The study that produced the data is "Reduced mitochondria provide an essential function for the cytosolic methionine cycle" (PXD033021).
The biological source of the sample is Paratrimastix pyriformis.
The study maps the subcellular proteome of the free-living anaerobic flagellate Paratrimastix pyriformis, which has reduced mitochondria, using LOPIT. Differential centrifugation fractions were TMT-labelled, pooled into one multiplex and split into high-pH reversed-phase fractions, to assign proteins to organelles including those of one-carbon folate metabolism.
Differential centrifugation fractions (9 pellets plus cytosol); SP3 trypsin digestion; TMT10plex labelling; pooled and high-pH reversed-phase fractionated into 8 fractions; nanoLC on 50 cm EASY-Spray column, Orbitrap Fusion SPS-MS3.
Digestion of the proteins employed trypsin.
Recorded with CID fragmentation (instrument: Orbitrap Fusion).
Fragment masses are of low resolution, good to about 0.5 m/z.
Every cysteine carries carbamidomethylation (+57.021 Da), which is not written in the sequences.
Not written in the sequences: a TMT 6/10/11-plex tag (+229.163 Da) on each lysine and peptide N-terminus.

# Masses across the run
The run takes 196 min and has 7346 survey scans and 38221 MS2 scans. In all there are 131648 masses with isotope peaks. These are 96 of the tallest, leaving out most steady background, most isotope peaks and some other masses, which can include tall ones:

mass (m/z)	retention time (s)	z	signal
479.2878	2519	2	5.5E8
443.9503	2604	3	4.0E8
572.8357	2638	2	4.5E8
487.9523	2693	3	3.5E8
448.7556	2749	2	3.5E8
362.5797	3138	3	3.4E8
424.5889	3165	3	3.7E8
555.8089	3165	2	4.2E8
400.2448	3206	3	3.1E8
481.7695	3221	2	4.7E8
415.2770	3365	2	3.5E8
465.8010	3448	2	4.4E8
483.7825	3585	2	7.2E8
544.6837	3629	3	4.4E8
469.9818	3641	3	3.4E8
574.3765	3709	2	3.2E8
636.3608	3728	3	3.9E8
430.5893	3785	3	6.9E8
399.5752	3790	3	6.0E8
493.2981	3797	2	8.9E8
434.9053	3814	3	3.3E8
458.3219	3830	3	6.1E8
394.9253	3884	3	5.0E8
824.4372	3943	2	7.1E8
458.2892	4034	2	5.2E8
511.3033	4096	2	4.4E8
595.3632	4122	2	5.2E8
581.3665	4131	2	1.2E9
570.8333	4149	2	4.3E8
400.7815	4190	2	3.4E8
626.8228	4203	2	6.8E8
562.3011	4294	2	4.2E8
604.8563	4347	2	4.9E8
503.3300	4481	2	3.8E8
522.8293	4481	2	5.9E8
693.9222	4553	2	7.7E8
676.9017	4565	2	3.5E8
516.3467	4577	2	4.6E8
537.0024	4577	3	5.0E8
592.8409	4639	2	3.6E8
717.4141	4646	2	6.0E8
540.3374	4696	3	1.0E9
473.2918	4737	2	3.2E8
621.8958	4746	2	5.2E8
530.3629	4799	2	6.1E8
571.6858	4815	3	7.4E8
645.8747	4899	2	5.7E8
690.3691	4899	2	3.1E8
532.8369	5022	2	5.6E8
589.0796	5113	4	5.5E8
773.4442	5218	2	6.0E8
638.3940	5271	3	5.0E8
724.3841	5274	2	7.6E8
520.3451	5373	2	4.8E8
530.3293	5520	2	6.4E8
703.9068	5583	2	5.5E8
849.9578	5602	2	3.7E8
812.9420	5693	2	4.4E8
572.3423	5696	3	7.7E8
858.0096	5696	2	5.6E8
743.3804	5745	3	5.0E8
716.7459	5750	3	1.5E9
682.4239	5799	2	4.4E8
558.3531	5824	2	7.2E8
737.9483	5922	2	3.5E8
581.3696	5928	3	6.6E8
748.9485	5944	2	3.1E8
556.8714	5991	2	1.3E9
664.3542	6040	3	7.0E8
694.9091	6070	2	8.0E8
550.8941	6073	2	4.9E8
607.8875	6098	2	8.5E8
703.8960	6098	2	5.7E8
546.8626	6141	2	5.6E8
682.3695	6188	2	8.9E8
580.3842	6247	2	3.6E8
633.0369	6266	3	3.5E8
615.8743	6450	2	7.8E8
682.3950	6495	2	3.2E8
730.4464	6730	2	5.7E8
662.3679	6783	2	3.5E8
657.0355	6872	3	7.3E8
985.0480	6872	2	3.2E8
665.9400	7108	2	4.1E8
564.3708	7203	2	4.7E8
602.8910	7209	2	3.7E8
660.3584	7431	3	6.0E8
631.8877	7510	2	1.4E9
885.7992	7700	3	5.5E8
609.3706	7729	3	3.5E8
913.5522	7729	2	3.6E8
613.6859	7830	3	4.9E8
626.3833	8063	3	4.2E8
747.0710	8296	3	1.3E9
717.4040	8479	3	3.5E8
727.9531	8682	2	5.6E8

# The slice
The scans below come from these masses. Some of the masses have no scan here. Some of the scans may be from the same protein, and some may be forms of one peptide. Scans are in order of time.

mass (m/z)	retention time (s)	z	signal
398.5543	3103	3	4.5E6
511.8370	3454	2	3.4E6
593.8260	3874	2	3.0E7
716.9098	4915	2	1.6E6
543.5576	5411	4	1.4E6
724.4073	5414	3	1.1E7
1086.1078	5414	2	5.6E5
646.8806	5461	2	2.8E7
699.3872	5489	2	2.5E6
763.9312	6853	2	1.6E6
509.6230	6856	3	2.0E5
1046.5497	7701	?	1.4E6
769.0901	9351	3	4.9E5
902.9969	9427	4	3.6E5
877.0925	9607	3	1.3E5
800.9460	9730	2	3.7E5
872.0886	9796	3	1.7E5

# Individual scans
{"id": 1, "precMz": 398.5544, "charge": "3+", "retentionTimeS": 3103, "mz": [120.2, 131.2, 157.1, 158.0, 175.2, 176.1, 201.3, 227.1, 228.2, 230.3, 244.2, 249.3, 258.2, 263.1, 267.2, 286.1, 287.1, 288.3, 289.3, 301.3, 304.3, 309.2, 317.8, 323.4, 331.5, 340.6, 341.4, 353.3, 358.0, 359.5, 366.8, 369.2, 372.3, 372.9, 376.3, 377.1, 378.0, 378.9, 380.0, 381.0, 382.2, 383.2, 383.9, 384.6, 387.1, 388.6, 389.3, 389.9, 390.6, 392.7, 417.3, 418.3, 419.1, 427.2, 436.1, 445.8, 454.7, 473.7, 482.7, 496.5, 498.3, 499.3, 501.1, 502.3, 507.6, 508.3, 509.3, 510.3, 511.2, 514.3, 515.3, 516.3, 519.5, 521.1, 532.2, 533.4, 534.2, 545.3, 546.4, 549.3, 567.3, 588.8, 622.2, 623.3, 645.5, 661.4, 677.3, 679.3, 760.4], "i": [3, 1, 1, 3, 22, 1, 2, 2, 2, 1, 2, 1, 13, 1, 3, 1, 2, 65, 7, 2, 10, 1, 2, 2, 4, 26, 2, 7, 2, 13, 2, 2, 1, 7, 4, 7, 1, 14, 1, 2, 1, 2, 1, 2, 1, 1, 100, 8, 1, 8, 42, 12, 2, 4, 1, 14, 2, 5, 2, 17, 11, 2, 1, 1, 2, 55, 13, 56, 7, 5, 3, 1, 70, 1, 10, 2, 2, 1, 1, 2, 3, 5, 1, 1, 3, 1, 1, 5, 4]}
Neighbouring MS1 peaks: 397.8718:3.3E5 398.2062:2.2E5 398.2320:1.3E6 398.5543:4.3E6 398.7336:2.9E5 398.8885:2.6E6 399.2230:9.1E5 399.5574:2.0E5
Assignments: 175.2 -> y1+ +R; 304.3 -> y2+ +E; 417.3 -> y3+ +I; 532.2 -> y4+ +D; 679.3 -> y5+ +F; 340.6 -> y5++; 359.5 -> b1+ +E; 389.3 -> b4++ +RFD; 445.8 -> b5++ +I; 510.3 -> b6++ +E; 498.3 -> b2-NH3+; 645.5 -> b3-NH3+; 120.2 -> imm(F); 499.3 -> b2-NH3+ isotope; 533.4 -> y4+ isotope
Call: ERFDIER
Assignment confidence: almost certain, 99%
From: Narbonolide/10-deoxymethynolide synthase PikA1 (PAPYR_8948, A0ABQ8U9J5)

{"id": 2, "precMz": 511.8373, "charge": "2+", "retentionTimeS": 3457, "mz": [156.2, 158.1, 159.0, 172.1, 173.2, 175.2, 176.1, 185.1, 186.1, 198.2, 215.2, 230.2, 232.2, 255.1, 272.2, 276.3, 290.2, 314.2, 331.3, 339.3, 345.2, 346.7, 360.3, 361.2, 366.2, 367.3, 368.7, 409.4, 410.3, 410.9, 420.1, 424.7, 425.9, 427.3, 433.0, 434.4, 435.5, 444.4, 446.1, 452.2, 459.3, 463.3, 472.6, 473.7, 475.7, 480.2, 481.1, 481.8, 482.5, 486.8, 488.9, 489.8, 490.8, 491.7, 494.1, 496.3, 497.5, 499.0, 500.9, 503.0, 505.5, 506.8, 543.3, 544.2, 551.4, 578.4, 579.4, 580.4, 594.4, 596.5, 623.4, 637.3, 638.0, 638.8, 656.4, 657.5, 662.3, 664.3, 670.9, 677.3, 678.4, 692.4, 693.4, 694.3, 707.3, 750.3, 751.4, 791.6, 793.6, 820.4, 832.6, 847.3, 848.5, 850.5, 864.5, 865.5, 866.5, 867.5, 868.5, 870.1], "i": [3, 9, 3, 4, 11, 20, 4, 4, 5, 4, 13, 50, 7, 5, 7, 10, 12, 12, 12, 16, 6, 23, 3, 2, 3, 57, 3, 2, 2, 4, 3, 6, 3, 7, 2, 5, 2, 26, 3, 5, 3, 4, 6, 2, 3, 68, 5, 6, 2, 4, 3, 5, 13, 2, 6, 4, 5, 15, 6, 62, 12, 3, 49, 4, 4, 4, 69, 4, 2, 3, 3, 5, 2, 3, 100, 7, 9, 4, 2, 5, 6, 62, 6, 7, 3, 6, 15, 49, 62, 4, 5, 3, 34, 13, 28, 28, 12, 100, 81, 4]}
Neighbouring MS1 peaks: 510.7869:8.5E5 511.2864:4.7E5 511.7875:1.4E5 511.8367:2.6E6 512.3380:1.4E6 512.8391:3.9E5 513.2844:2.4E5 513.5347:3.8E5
Assignments: 175.2 -> y1+ +R; 232.2 -> y2+ +G; 331.3 -> y3+ +V; 444.4 -> y4+ +L; 543.3 -> y5+ +V; 656.4 -> y6+ +L; 367.3 -> b1+ +H; 480.2 -> b2+ +L; 579.4 -> b3+ +V; 692.4 -> b4+ +L; 346.7 -> b4++; 791.6 -> b5+ +V; 848.5 -> b6+ +G; 158.1 -> y1-NH3+; 215.2 -> y2-NH3+; 314.2 -> y3-NH3+; 339.3 -> a1+; 551.4 -> a3+; 503.0 -> precursor-H2O++; 481.1 -> b2+ isotope; 544.2 -> y5+ isotope; 580.4 -> b3+ isotope; 657.5 -> y6+ isotope; 693.4 -> b4+ isotope
Call: HLVLVGR
Assignment confidence: almost certain, 99%
From: Narbonolide/10-deoxymethynolide synthase PikA1 (PAPYR_8948, A0ABQ8U9J5)

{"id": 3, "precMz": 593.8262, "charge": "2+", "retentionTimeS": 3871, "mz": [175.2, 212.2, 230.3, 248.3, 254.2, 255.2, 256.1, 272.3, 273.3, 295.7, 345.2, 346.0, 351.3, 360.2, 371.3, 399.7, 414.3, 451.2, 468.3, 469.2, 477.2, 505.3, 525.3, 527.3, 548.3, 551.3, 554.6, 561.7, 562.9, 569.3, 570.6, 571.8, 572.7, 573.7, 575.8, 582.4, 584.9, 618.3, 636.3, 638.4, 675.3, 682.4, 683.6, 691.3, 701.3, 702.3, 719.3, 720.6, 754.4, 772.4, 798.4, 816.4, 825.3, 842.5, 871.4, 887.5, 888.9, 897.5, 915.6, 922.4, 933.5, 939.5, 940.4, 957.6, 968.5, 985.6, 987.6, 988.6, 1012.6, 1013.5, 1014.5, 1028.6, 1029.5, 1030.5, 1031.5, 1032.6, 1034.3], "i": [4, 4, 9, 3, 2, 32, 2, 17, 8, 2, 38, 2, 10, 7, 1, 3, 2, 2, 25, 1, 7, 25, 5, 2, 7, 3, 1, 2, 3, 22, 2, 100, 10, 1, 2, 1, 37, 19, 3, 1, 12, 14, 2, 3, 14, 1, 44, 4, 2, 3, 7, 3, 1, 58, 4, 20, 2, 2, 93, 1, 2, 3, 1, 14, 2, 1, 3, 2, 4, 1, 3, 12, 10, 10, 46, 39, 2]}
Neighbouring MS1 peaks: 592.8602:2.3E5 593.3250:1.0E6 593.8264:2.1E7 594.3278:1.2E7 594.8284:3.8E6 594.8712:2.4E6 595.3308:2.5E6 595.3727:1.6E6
Assignments: 175.2 -> y1+ +R; 272.3 -> y2+ +P; 468.3 -> y4+ +PV; 569.3 -> y5+ +T; 682.4 -> y6+ +I; 842.5 -> y7+ +C; 345.2 -> b1+ +D; 505.3 -> b2+ +C; 618.3 -> b3+ +I; 719.3 -> b4+ +T; 816.4 -> b5+ +P; 915.6 -> b6+ +V; 1012.6 -> b7+ +P; 255.2 -> y2-NH3+; 451.2 -> y4-NH3+; 551.3 -> y5-H2O+; 701.3 -> b4-H2O+; 798.4 -> b5-H2O+; 897.5 -> b6-H2O+; 477.2 -> a2+; 691.3 -> a4+; 887.5 -> a6+; 584.9 -> precursor-H2O++; 469.2 -> y4+ isotope; 702.3 -> b4-H2O+ isotope; 1013.5 -> b7+ isotope
Call: DCITPVPR
Assignment confidence: almost certain, 99%
From: Narbonolide/10-deoxymethynolide synthase PikA1 (PAPYR_8948, A0ABQ8U9J5)

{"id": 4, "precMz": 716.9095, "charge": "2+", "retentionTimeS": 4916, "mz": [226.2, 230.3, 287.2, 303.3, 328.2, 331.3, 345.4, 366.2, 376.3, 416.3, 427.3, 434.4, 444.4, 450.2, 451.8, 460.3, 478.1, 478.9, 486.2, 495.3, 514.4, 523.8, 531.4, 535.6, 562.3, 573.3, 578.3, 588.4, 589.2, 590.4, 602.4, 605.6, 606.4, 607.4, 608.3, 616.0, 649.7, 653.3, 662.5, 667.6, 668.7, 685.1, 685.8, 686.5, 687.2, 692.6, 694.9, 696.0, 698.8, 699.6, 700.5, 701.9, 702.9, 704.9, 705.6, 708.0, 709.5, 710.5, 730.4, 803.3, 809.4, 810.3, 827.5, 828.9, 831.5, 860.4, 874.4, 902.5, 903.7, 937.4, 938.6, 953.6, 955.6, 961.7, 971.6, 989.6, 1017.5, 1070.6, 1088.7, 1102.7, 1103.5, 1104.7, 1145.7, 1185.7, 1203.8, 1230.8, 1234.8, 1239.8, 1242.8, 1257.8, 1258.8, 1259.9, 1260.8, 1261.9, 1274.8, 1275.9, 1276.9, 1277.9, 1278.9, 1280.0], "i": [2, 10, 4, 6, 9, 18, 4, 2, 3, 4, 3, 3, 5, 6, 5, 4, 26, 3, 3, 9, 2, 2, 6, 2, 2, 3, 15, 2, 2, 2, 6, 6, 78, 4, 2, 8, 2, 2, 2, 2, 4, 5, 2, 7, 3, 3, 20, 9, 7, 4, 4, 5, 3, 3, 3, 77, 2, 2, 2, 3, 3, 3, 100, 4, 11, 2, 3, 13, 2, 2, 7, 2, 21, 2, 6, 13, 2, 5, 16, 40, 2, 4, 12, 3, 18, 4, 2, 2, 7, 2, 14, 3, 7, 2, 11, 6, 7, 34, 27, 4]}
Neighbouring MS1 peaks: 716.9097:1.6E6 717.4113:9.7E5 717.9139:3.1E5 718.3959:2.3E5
Assignments: 345.4 -> y3+ +GLR; 444.4 -> y4+ +V; 531.4 -> y5+ +S; 602.4 -> y6+ +A; 730.4 -> y7+ +Q; 827.5 -> y8+ +P; 955.6 -> y9+ +Q; 1102.7 -> y10+ +F; 331.3 -> b1+ +T; 606.4 -> b3+ +FQ; 831.5 -> b5+ +PQ; 902.5 -> b6+ +A; 989.6 -> b7+ +S; 1088.7 -> b8+ +V; 1145.7 -> b9+ +G; 1258.8 -> b10+ +L; 328.2 -> y3-NH3+; 514.4 -> y5-NH3+; 938.6 -> y9-NH3+; 460.3 -> b2-H2O+; 588.4 -> b3-H2O+; 686.5 -> b4-NH3+; 971.6 -> b7-H2O+; 1070.6 -> b8-H2O+; 303.3 -> a1+; 578.3 -> a3+; 478.1 -> b2+ or y9++; 708.0 -> precursor-H2O++; 607.4 -> b3+ isotope; 903.7 -> b6+ isotope; 1259.9 -> b10+ isotope
Call: TFQPQASVGLR
Assignment confidence: almost certain, 99%
From: Narbonolide/10-deoxymethynolide synthase PikA1 (PAPYR_8948, A0ABQ8U9J5)

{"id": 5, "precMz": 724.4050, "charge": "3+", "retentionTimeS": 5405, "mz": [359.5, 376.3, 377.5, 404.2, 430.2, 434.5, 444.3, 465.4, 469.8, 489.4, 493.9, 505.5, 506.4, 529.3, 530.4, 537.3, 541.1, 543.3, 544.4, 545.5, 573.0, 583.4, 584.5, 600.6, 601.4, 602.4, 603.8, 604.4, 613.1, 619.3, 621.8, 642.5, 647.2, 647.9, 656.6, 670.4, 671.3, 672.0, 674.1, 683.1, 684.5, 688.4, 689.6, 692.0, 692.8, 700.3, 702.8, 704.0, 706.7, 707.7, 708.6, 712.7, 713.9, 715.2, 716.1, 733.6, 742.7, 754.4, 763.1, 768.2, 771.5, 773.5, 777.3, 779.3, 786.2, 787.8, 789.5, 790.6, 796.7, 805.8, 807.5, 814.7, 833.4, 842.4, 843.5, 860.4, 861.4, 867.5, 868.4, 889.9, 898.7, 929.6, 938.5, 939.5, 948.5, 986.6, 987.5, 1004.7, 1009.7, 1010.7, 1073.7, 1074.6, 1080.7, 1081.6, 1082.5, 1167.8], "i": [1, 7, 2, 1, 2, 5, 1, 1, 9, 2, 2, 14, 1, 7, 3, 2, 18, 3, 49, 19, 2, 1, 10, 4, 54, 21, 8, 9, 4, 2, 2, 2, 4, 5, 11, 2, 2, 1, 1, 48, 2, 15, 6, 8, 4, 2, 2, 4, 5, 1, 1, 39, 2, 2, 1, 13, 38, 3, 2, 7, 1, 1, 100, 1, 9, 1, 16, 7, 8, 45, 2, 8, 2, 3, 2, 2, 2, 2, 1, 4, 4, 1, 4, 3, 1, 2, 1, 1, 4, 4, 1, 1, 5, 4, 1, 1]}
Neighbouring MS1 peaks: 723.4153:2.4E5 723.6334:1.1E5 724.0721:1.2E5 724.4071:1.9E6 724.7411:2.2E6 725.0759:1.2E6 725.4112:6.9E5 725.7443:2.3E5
Assignments: 376.3 -> y1+ +K; 544.4 -> y3+ +PA; 601.4 -> y4+ +G; 688.4 -> y5+ +S; 789.5 -> y6+ +T; 860.4 -> y7+ +A; 529.3 -> b3+ +AEV; 754.4 -> b5+ +PQ; 938.5 -> b7+ +LA; 469.8 -> b7++; 1009.7 -> b8+ +A; 505.5 -> b8++; 1080.7 -> b9+ +A; 541.1 -> b9++; 584.5 -> b10++ +S; 656.6 -> b12++ +GS; 692.0 -> b13++ +A; 742.7 -> b14++ +T; 786.2 -> b15++ +S; 814.7 -> b16++ +G; 683.1 -> b13-H2O++; 733.6 -> b14-H2O++; 377.5 -> y1+ isotope; 530.4 -> b3+ isotope; 545.5 -> y3+ isotope; 602.4 -> y4+ isotope; 689.6 -> y5+ isotope; 790.6 -> y6+ isotope; 1081.6 -> b9+ isotope
Call: AEVPQLAAASGSATSGPAK
Assignment confidence: almost certain, 99%
From: Narbonolide/10-deoxymethynolide synthase PikA1 (PAPYR_8948, A0ABQ8U9J5)

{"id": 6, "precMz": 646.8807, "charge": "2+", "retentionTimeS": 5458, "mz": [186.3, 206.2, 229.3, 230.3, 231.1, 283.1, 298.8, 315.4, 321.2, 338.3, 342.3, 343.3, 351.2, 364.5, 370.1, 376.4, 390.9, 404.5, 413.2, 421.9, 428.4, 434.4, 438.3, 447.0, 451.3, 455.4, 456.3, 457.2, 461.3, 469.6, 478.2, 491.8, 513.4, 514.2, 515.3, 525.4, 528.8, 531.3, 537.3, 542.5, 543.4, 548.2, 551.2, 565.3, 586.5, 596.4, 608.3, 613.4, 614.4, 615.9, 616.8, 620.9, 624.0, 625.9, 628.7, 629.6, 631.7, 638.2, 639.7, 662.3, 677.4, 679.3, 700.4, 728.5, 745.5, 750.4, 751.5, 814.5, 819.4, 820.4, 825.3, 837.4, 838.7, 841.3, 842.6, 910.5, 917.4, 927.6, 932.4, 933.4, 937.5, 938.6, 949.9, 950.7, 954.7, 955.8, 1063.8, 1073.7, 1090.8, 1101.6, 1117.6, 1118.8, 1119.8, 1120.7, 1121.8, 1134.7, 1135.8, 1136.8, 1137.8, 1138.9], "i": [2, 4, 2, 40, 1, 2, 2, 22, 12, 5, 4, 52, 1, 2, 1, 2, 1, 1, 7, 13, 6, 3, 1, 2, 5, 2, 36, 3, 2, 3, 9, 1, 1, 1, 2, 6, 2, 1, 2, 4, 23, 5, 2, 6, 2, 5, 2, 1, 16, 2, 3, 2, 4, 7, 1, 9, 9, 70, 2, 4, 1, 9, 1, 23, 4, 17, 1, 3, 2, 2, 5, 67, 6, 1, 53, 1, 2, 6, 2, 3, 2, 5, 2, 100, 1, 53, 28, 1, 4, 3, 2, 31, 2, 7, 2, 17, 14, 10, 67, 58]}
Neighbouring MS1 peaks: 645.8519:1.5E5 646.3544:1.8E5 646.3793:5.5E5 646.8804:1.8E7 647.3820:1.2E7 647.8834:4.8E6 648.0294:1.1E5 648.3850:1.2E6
Assignments: 338.3 -> y2+ +YR; 451.3 -> y3+ +L; 565.3 -> y4+ +N; 679.3 -> y5+ +N; 750.4 -> y6+ +A; 837.4 -> y7+ +S; 950.7 -> y8+ +L; 343.3 -> b1+ +L; 456.3 -> b2+ +L; 543.4 -> b3+ +S; 614.4 -> b4+ +A; 728.5 -> b5+ +N; 842.6 -> b6+ +N; 955.8 -> b7+ +L; 1118.8 -> b8+ +Y; 321.2 -> y2-NH3+; 434.4 -> y3-NH3+; 548.2 -> y4-NH3+; 662.3 -> y5-NH3+; 820.4 -> y7-NH3+; 933.4 -> y8-NH3+; 525.4 -> b3-H2O+; 596.4 -> b4-H2O+; 938.6 -> b7-NH3+; 1101.6 -> b8-NH3+; 315.4 -> a1+; 428.4 -> a2+; 515.3 -> a3+; 814.5 -> a6+; 927.6 -> a7+; 1090.8 -> a8+; 638.2 -> precursor-H2O++; 457.2 -> b2+ isotope; 751.5 -> y6+ isotope; 1119.8 -> b8+ isotope
Call: LLSANNLYR
Assignment confidence: almost certain, 99%
From: Narbonolide/10-deoxymethynolide synthase PikA1 (PAPYR_8948, A0ABQ8U9J5)

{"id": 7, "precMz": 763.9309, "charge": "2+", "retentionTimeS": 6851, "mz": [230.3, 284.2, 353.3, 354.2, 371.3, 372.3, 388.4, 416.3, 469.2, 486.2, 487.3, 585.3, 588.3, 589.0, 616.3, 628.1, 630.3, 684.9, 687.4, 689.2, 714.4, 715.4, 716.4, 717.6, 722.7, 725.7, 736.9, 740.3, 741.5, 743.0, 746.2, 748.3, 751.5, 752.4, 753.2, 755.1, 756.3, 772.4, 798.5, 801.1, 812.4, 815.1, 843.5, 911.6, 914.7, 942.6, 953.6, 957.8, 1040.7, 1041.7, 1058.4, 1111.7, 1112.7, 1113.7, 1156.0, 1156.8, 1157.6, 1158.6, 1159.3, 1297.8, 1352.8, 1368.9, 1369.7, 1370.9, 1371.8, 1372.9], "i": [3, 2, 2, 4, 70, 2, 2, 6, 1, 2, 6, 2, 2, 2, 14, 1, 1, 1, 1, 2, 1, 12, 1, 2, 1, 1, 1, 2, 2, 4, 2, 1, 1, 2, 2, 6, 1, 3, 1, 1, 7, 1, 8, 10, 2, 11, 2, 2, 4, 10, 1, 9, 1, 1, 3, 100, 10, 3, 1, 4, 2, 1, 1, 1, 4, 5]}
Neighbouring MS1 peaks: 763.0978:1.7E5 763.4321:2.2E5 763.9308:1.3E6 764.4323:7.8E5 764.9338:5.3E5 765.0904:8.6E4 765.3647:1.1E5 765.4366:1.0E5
Assignments: 371.3 -> y3+ +PVR; 812.4 -> y8+; 911.6 -> y9+ +V; 1040.7 -> y10+ +E; 1111.7 -> y11+ +A; 416.3 -> b1+ +W; 487.3 -> b2+ +A; 616.3 -> b3+ +E; 715.4 -> b4+ +V; 772.4 -> b5+ +G; 843.5 -> b6+ +A; 942.6 -> b7+ +V; 1041.7 -> b8+ +V; 1156.8 -> b9+ +D; 1352.8 -> b11+ +PV; 353.3 -> y3-H2O+; 354.2 -> y3-NH3+; 755.1 -> precursor-H2O++; 372.3 -> y3+ isotope; 716.4 -> b4+ isotope; 1112.7 -> y11+ isotope; 1157.6 -> b9+ isotope
Call: WAEVGAVVDPVR
Assignment confidence: almost certain, 99%
From: Narbonolide/10-deoxymethynolide synthase PikA1 (PAPYR_8948, A0ABQ8U9J5)

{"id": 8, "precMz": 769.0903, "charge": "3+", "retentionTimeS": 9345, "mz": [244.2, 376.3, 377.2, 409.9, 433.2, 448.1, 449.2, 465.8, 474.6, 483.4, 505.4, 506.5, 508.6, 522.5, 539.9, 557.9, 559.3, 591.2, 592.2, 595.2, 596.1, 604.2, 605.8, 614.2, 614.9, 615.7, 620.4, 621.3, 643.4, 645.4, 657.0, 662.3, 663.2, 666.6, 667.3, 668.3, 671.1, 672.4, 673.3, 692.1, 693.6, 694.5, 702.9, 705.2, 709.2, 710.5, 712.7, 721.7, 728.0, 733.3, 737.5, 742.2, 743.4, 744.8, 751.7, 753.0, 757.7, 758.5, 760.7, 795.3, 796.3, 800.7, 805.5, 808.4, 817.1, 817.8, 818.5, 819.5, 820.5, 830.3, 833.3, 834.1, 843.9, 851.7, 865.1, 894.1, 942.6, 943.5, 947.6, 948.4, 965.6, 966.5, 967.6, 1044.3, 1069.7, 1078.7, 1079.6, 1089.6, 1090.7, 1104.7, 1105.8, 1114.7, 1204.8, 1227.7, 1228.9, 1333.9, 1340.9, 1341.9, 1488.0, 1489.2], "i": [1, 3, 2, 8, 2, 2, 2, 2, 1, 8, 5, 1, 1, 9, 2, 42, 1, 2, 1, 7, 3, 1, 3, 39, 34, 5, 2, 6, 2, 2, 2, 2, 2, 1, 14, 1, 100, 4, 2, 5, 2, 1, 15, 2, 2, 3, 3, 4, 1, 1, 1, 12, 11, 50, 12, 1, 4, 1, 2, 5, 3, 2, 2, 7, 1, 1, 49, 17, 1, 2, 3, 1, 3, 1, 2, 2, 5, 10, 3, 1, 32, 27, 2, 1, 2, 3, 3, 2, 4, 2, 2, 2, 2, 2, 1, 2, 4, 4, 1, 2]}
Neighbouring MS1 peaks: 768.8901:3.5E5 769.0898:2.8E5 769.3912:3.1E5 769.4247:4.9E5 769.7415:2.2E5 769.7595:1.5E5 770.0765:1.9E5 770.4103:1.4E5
Assignments: 376.3 -> y1+ +K; 505.4 -> y2+ +E; 620.4 -> y3+ +D; 818.5 -> y5+ +PT; 409.9 -> y5++; 965.6 -> y6+ +F; 483.4 -> y6++; 1078.7 -> y7+ +I; 539.9 -> y7++; 833.3 -> b5+; 522.5 -> b7++ +PL; 557.9 -> b8++ +A; 1227.7 -> b9+ +L; 614.2 -> b9++; 1340.9 -> b10+ +I; 671.1 -> b10++; 744.8 -> b11++ +F; 947.6 -> y6-H2O+; 506.5 -> y2+ isotope; 819.5 -> y5+ isotope; 834.1 -> b5+ isotope; 948.4 -> y6-H2O+ isotope; 1228.9 -> b9+ isotope; 1341.9 -> b10+ isotope
Call: VETCNPLALIFPTDEK
Assignment confidence: almost certain, 99%
From: Narbonolide/10-deoxymethynolide synthase PikA1 (PAPYR_8948, A0ABQ8U9J5)

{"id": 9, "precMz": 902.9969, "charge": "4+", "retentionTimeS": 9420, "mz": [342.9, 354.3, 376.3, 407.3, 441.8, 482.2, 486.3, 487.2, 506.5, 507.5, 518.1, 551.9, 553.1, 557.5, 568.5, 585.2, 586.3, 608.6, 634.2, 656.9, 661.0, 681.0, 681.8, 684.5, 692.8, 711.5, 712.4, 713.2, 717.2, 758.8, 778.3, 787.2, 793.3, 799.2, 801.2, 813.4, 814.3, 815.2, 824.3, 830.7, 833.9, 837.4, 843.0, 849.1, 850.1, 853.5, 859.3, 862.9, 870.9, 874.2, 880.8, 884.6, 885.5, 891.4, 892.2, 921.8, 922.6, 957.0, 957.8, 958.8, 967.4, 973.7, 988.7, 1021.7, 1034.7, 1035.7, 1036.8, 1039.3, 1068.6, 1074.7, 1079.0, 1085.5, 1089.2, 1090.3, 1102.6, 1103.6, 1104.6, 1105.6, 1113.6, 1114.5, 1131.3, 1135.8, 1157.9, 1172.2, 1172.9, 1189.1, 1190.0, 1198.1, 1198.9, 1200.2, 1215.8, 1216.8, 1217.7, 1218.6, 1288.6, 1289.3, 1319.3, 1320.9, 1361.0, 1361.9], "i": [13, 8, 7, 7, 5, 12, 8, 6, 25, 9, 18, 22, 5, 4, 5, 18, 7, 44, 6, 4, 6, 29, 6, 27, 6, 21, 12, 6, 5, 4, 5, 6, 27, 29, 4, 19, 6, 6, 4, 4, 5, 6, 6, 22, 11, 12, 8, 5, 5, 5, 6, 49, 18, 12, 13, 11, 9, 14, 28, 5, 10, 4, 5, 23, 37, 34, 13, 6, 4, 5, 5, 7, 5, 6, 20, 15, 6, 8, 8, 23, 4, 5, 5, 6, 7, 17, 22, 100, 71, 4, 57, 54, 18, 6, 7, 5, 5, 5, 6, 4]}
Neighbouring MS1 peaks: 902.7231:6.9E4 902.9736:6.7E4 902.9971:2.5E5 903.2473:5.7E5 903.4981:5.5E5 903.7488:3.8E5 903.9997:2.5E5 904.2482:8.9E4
Assignments: 376.3 -> y1+ +K; 711.5 -> y4+ +GM[+15.9949]M; 1034.7 -> y7+ +PLL; 518.1 -> y7++; 1135.8 -> y8+ +T; 1320.9 -> y10+ +GQ; 921.8 -> y15++; 957.0 -> y16++ +A; 1198.1 -> y21++; 486.3 -> b3+ +GAQ; 684.5 -> b5+ +VV; 342.9 -> b5++; 813.4 -> b6+ +E; 973.7 -> b7+ +C; 1102.6 -> b8+ +E; 551.9 -> b8++; 1215.8 -> b9+ +L; 608.6 -> b9++; 849.1 -> b14++; 884.6 -> b15++ +A; 712.4 -> y4+ isotope; 814.3 -> b6+ isotope; 1103.6 -> b8+ isotope; 1216.8 -> b9+ isotope
Call: GAQVVECELPAGQQAPLVVLGQTPLLGM[+15.9949]MK
Assignment confidence: more likely than not, 75%
Other possibilities: GAQVVECELPAGQQAPLVVLGQTPLLGMM[+15.9949]K [less likely, 25%]
These differ only in where the modification sits.
From: Narbonolide/10-deoxymethynolide synthase PikA1 (PAPYR_8948, A0ABQ8U9J5)

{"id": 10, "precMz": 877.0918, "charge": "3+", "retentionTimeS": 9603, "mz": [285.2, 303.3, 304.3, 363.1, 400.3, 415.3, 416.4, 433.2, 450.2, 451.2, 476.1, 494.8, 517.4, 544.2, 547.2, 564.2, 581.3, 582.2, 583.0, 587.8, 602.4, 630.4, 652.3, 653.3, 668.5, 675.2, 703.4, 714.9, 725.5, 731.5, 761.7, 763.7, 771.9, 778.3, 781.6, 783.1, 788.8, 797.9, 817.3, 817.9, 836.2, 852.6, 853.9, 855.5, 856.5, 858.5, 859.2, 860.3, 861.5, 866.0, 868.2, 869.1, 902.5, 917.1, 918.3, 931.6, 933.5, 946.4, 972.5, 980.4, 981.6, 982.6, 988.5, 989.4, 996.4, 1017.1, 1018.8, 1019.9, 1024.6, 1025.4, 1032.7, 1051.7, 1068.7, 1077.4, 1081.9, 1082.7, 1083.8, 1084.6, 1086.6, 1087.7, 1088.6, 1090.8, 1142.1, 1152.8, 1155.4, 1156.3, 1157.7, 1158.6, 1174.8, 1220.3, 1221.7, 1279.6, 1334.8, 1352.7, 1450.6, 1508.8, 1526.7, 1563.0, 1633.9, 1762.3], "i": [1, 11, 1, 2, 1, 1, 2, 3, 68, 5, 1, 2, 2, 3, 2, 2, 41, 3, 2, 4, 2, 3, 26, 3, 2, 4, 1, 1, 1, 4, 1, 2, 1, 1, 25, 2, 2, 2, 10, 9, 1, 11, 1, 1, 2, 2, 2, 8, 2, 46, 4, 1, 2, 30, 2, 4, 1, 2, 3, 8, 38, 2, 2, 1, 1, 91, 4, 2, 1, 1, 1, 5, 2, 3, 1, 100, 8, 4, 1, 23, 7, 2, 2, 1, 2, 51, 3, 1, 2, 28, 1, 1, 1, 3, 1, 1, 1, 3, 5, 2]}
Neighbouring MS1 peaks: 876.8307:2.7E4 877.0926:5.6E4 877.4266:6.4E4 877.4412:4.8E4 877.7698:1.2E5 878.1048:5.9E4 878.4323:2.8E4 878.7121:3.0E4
Assignments: 303.3 -> y2+ +QR; 450.2 -> y3+ +F; 668.5 -> y5+ +AM[+15.9949]; 630.4 -> b3+ +WTI; 731.5 -> b4+ +T; 931.6 -> b6+ +EA; 1087.7 -> b8+ +GV; 1334.8 -> b10+ +SC; 781.6 -> b12++ +DL; 1633.9 -> b13+ +A; 817.3 -> b13++; 917.1 -> b15++ +QA; 981.6 -> b16++ +E; 1017.1 -> b17++ +A; 433.2 -> y3-NH3+; 972.5 -> b16-H2O++; 451.2 -> y3+ isotope; 1088.6 -> b8+ isotope
Call: WTITEAGVSCDLAQAEAM[+15.9949]FQR
Assignment confidence: almost certain, 99%
From: Narbonolide/10-deoxymethynolide synthase PikA1 (PAPYR_8948, A0ABQ8U9J5)

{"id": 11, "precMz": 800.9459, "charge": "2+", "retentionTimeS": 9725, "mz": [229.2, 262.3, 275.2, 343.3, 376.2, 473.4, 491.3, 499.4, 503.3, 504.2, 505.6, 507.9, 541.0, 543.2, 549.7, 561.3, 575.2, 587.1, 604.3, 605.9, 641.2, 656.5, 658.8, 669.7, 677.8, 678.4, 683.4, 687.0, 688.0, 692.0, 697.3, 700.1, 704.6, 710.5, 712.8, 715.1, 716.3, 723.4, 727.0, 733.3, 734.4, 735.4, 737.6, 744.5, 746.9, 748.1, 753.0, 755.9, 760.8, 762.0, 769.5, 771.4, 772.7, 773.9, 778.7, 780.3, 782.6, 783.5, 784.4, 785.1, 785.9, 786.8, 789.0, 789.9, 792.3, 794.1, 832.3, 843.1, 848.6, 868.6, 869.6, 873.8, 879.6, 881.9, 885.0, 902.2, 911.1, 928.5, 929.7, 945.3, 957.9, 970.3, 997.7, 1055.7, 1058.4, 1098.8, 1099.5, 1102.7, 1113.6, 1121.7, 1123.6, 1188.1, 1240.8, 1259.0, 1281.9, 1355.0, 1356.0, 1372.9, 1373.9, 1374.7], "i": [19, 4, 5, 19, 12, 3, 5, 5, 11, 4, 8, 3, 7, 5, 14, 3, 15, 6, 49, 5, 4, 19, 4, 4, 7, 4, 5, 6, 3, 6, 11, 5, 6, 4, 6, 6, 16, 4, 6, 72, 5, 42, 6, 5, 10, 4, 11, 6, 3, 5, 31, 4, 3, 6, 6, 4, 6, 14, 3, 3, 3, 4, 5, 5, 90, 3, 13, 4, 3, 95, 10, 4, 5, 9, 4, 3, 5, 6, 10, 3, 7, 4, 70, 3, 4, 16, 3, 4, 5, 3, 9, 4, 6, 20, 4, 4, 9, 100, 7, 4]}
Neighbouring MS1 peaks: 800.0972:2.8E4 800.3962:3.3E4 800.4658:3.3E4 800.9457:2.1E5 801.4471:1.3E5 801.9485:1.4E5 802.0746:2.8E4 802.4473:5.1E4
Assignments: 229.2 -> y2+ +PL; 503.3 -> y4+ +CN; 604.3 -> y5+ +T; 733.3 -> y6+ +E; 832.3 -> y7+ +V; 656.5 -> b4+; 769.5 -> b5+ +L; 868.6 -> b6+ +V; 997.7 -> b7+ +E; 1098.8 -> b8+ +T; 1372.9 -> b10+ +CN; 716.3 -> y6-NH3+; 928.5 -> y8-NH3+; 343.3 -> b1+ or y3+; 1259.0 -> b9+ or y11+; 792.3 -> precursor-H2O++; 504.2 -> y4+ isotope; 734.4 -> y6+ isotope; 869.6 -> b6+ isotope; 1373.9 -> b10+ isotope
Call: LAEILVETCNPL
Assignment confidence: almost certain, 99%
From: Narbonolide/10-deoxymethynolide synthase PikA1 (PAPYR_8948, A0ABQ8U9J5)

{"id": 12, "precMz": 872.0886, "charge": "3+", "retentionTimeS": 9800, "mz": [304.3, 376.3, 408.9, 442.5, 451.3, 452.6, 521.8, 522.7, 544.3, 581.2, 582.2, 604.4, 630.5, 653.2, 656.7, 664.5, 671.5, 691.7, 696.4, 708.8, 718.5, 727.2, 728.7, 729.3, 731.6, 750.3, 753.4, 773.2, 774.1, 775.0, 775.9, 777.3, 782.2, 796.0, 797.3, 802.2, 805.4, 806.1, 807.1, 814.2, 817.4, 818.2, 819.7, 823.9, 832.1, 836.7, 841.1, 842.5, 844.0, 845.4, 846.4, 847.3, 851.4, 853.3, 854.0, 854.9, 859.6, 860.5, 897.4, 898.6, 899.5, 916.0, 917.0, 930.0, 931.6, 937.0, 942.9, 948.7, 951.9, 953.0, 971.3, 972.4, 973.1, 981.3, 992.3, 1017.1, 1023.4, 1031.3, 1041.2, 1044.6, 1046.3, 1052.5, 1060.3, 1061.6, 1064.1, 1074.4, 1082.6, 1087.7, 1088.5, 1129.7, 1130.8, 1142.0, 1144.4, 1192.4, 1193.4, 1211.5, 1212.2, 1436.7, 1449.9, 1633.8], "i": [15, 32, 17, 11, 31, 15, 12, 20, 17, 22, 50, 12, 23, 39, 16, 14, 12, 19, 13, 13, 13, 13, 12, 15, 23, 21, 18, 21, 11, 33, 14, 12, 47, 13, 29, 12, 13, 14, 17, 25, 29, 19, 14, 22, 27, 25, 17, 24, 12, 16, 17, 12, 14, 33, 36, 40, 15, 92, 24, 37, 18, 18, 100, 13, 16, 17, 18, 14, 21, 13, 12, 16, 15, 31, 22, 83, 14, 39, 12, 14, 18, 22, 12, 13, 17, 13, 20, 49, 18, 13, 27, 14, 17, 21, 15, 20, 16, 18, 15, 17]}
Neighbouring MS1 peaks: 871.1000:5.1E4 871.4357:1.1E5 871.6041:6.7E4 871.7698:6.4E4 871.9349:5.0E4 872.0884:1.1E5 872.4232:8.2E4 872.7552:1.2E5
Relative to scan 10, the neutral mass is about 15.01 Da lighter. Recurring here: scan 10's b6+, b8+, b13+, b13++, b15++ and b17++. Moved by the same mass: scan 10's y5+ to 653.2.
Assignments: 304.3 -> y2+ +Q[+0.9840]R; 451.3 -> y3+ +F; 582.2 -> y4+ +M; 653.2 -> y5+ +A; 782.2 -> y6+ +E; 853.3 -> y7+ +A; 981.3 -> y8+ +Q; 1052.5 -> y9+ +A; 814.2 -> y14++; 860.5 -> b5+; 931.6 -> b6+ +A; 1087.7 -> b8+ +GV; 1633.8 -> b13+; 817.4 -> b13++; 917.0 -> b15++ +QA; 1017.1 -> b17++ +EA; 1082.6 -> b18++ +M; 842.5 -> y15++ or b5-H2O+; 1088.5 -> b8+ isotope
Call: WTITEAGVSCDLAQAEAMFQ[+0.9840]R
Assignment confidence: highly likely, 95%
From: Narbonolide/10-deoxymethynolide synthase PikA1 (PAPYR_8948, A0ABQ8U9J5)

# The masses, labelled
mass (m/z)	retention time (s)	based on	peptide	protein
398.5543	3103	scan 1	ERFDIER	Narbonolide/10-deoxymethynolide synthase PikA1 (A0ABQ8U9J5)
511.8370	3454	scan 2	HLVLVGR	Narbonolide/10-deoxymethynolide synthase PikA1 (A0ABQ8U9J5)
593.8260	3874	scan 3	DCITPVPR	Narbonolide/10-deoxymethynolide synthase PikA1 (A0ABQ8U9J5)
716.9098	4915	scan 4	TFQPQASVGLR	Narbonolide/10-deoxymethynolide synthase PikA1 (A0ABQ8U9J5)
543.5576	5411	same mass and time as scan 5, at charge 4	AEVPQLAAASGSATSGPAK	Narbonolide/10-deoxymethynolide synthase PikA1 (A0ABQ8U9J5)
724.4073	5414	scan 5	AEVPQLAAASGSATSGPAK	Narbonolide/10-deoxymethynolide synthase PikA1 (A0ABQ8U9J5)
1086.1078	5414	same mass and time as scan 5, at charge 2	AEVPQLAAASGSATSGPAK	Narbonolide/10-deoxymethynolide synthase PikA1 (A0ABQ8U9J5)
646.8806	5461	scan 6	LLSANNLYR	Narbonolide/10-deoxymethynolide synthase PikA1 (A0ABQ8U9J5)
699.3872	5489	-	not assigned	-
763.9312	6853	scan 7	WAEVGAVVDPVR	Narbonolide/10-deoxymethynolide synthase PikA1 (A0ABQ8U9J5)
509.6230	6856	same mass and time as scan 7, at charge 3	WAEVGAVVDPVR	Narbonolide/10-deoxymethynolide synthase PikA1 (A0ABQ8U9J5)
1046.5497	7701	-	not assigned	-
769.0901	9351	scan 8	VETCNPLALIFPTDEK	Narbonolide/10-deoxymethynolide synthase PikA1 (A0ABQ8U9J5)
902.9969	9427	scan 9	GAQVVECELPAGQQAPLVVLGQTPLLGM[+15.9949]MK (site uncertain)	Narbonolide/10-deoxymethynolide synthase PikA1 (A0ABQ8U9J5)
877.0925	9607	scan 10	WTITEAGVSCDLAQAEAM[+15.9949]FQR	Narbonolide/10-deoxymethynolide synthase PikA1 (A0ABQ8U9J5)
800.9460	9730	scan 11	LAEILVETCNPL	Narbonolide/10-deoxymethynolide synthase PikA1 (A0ABQ8U9J5)
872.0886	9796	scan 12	WTITEAGVSCDLAQAEAMFQ[+0.9840]R	Narbonolide/10-deoxymethynolide synthase PikA1 (A0ABQ8U9J5)

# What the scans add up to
- Scans 1, 2, 3, 4, 5, 6, 7, 8, 9, 10, 11 and 12: 11 peptides of Narbonolide/10-deoxymethynolide synthase PikA1 (PAPYR_8948, A0ABQ8U9J5). These scans cover residues 10683-10703, 10727-10756, 10999-11009, 11135-11164, 11270-11276, 11427-11438, 11502-11520 and 11685-11699 of its 17079 residues.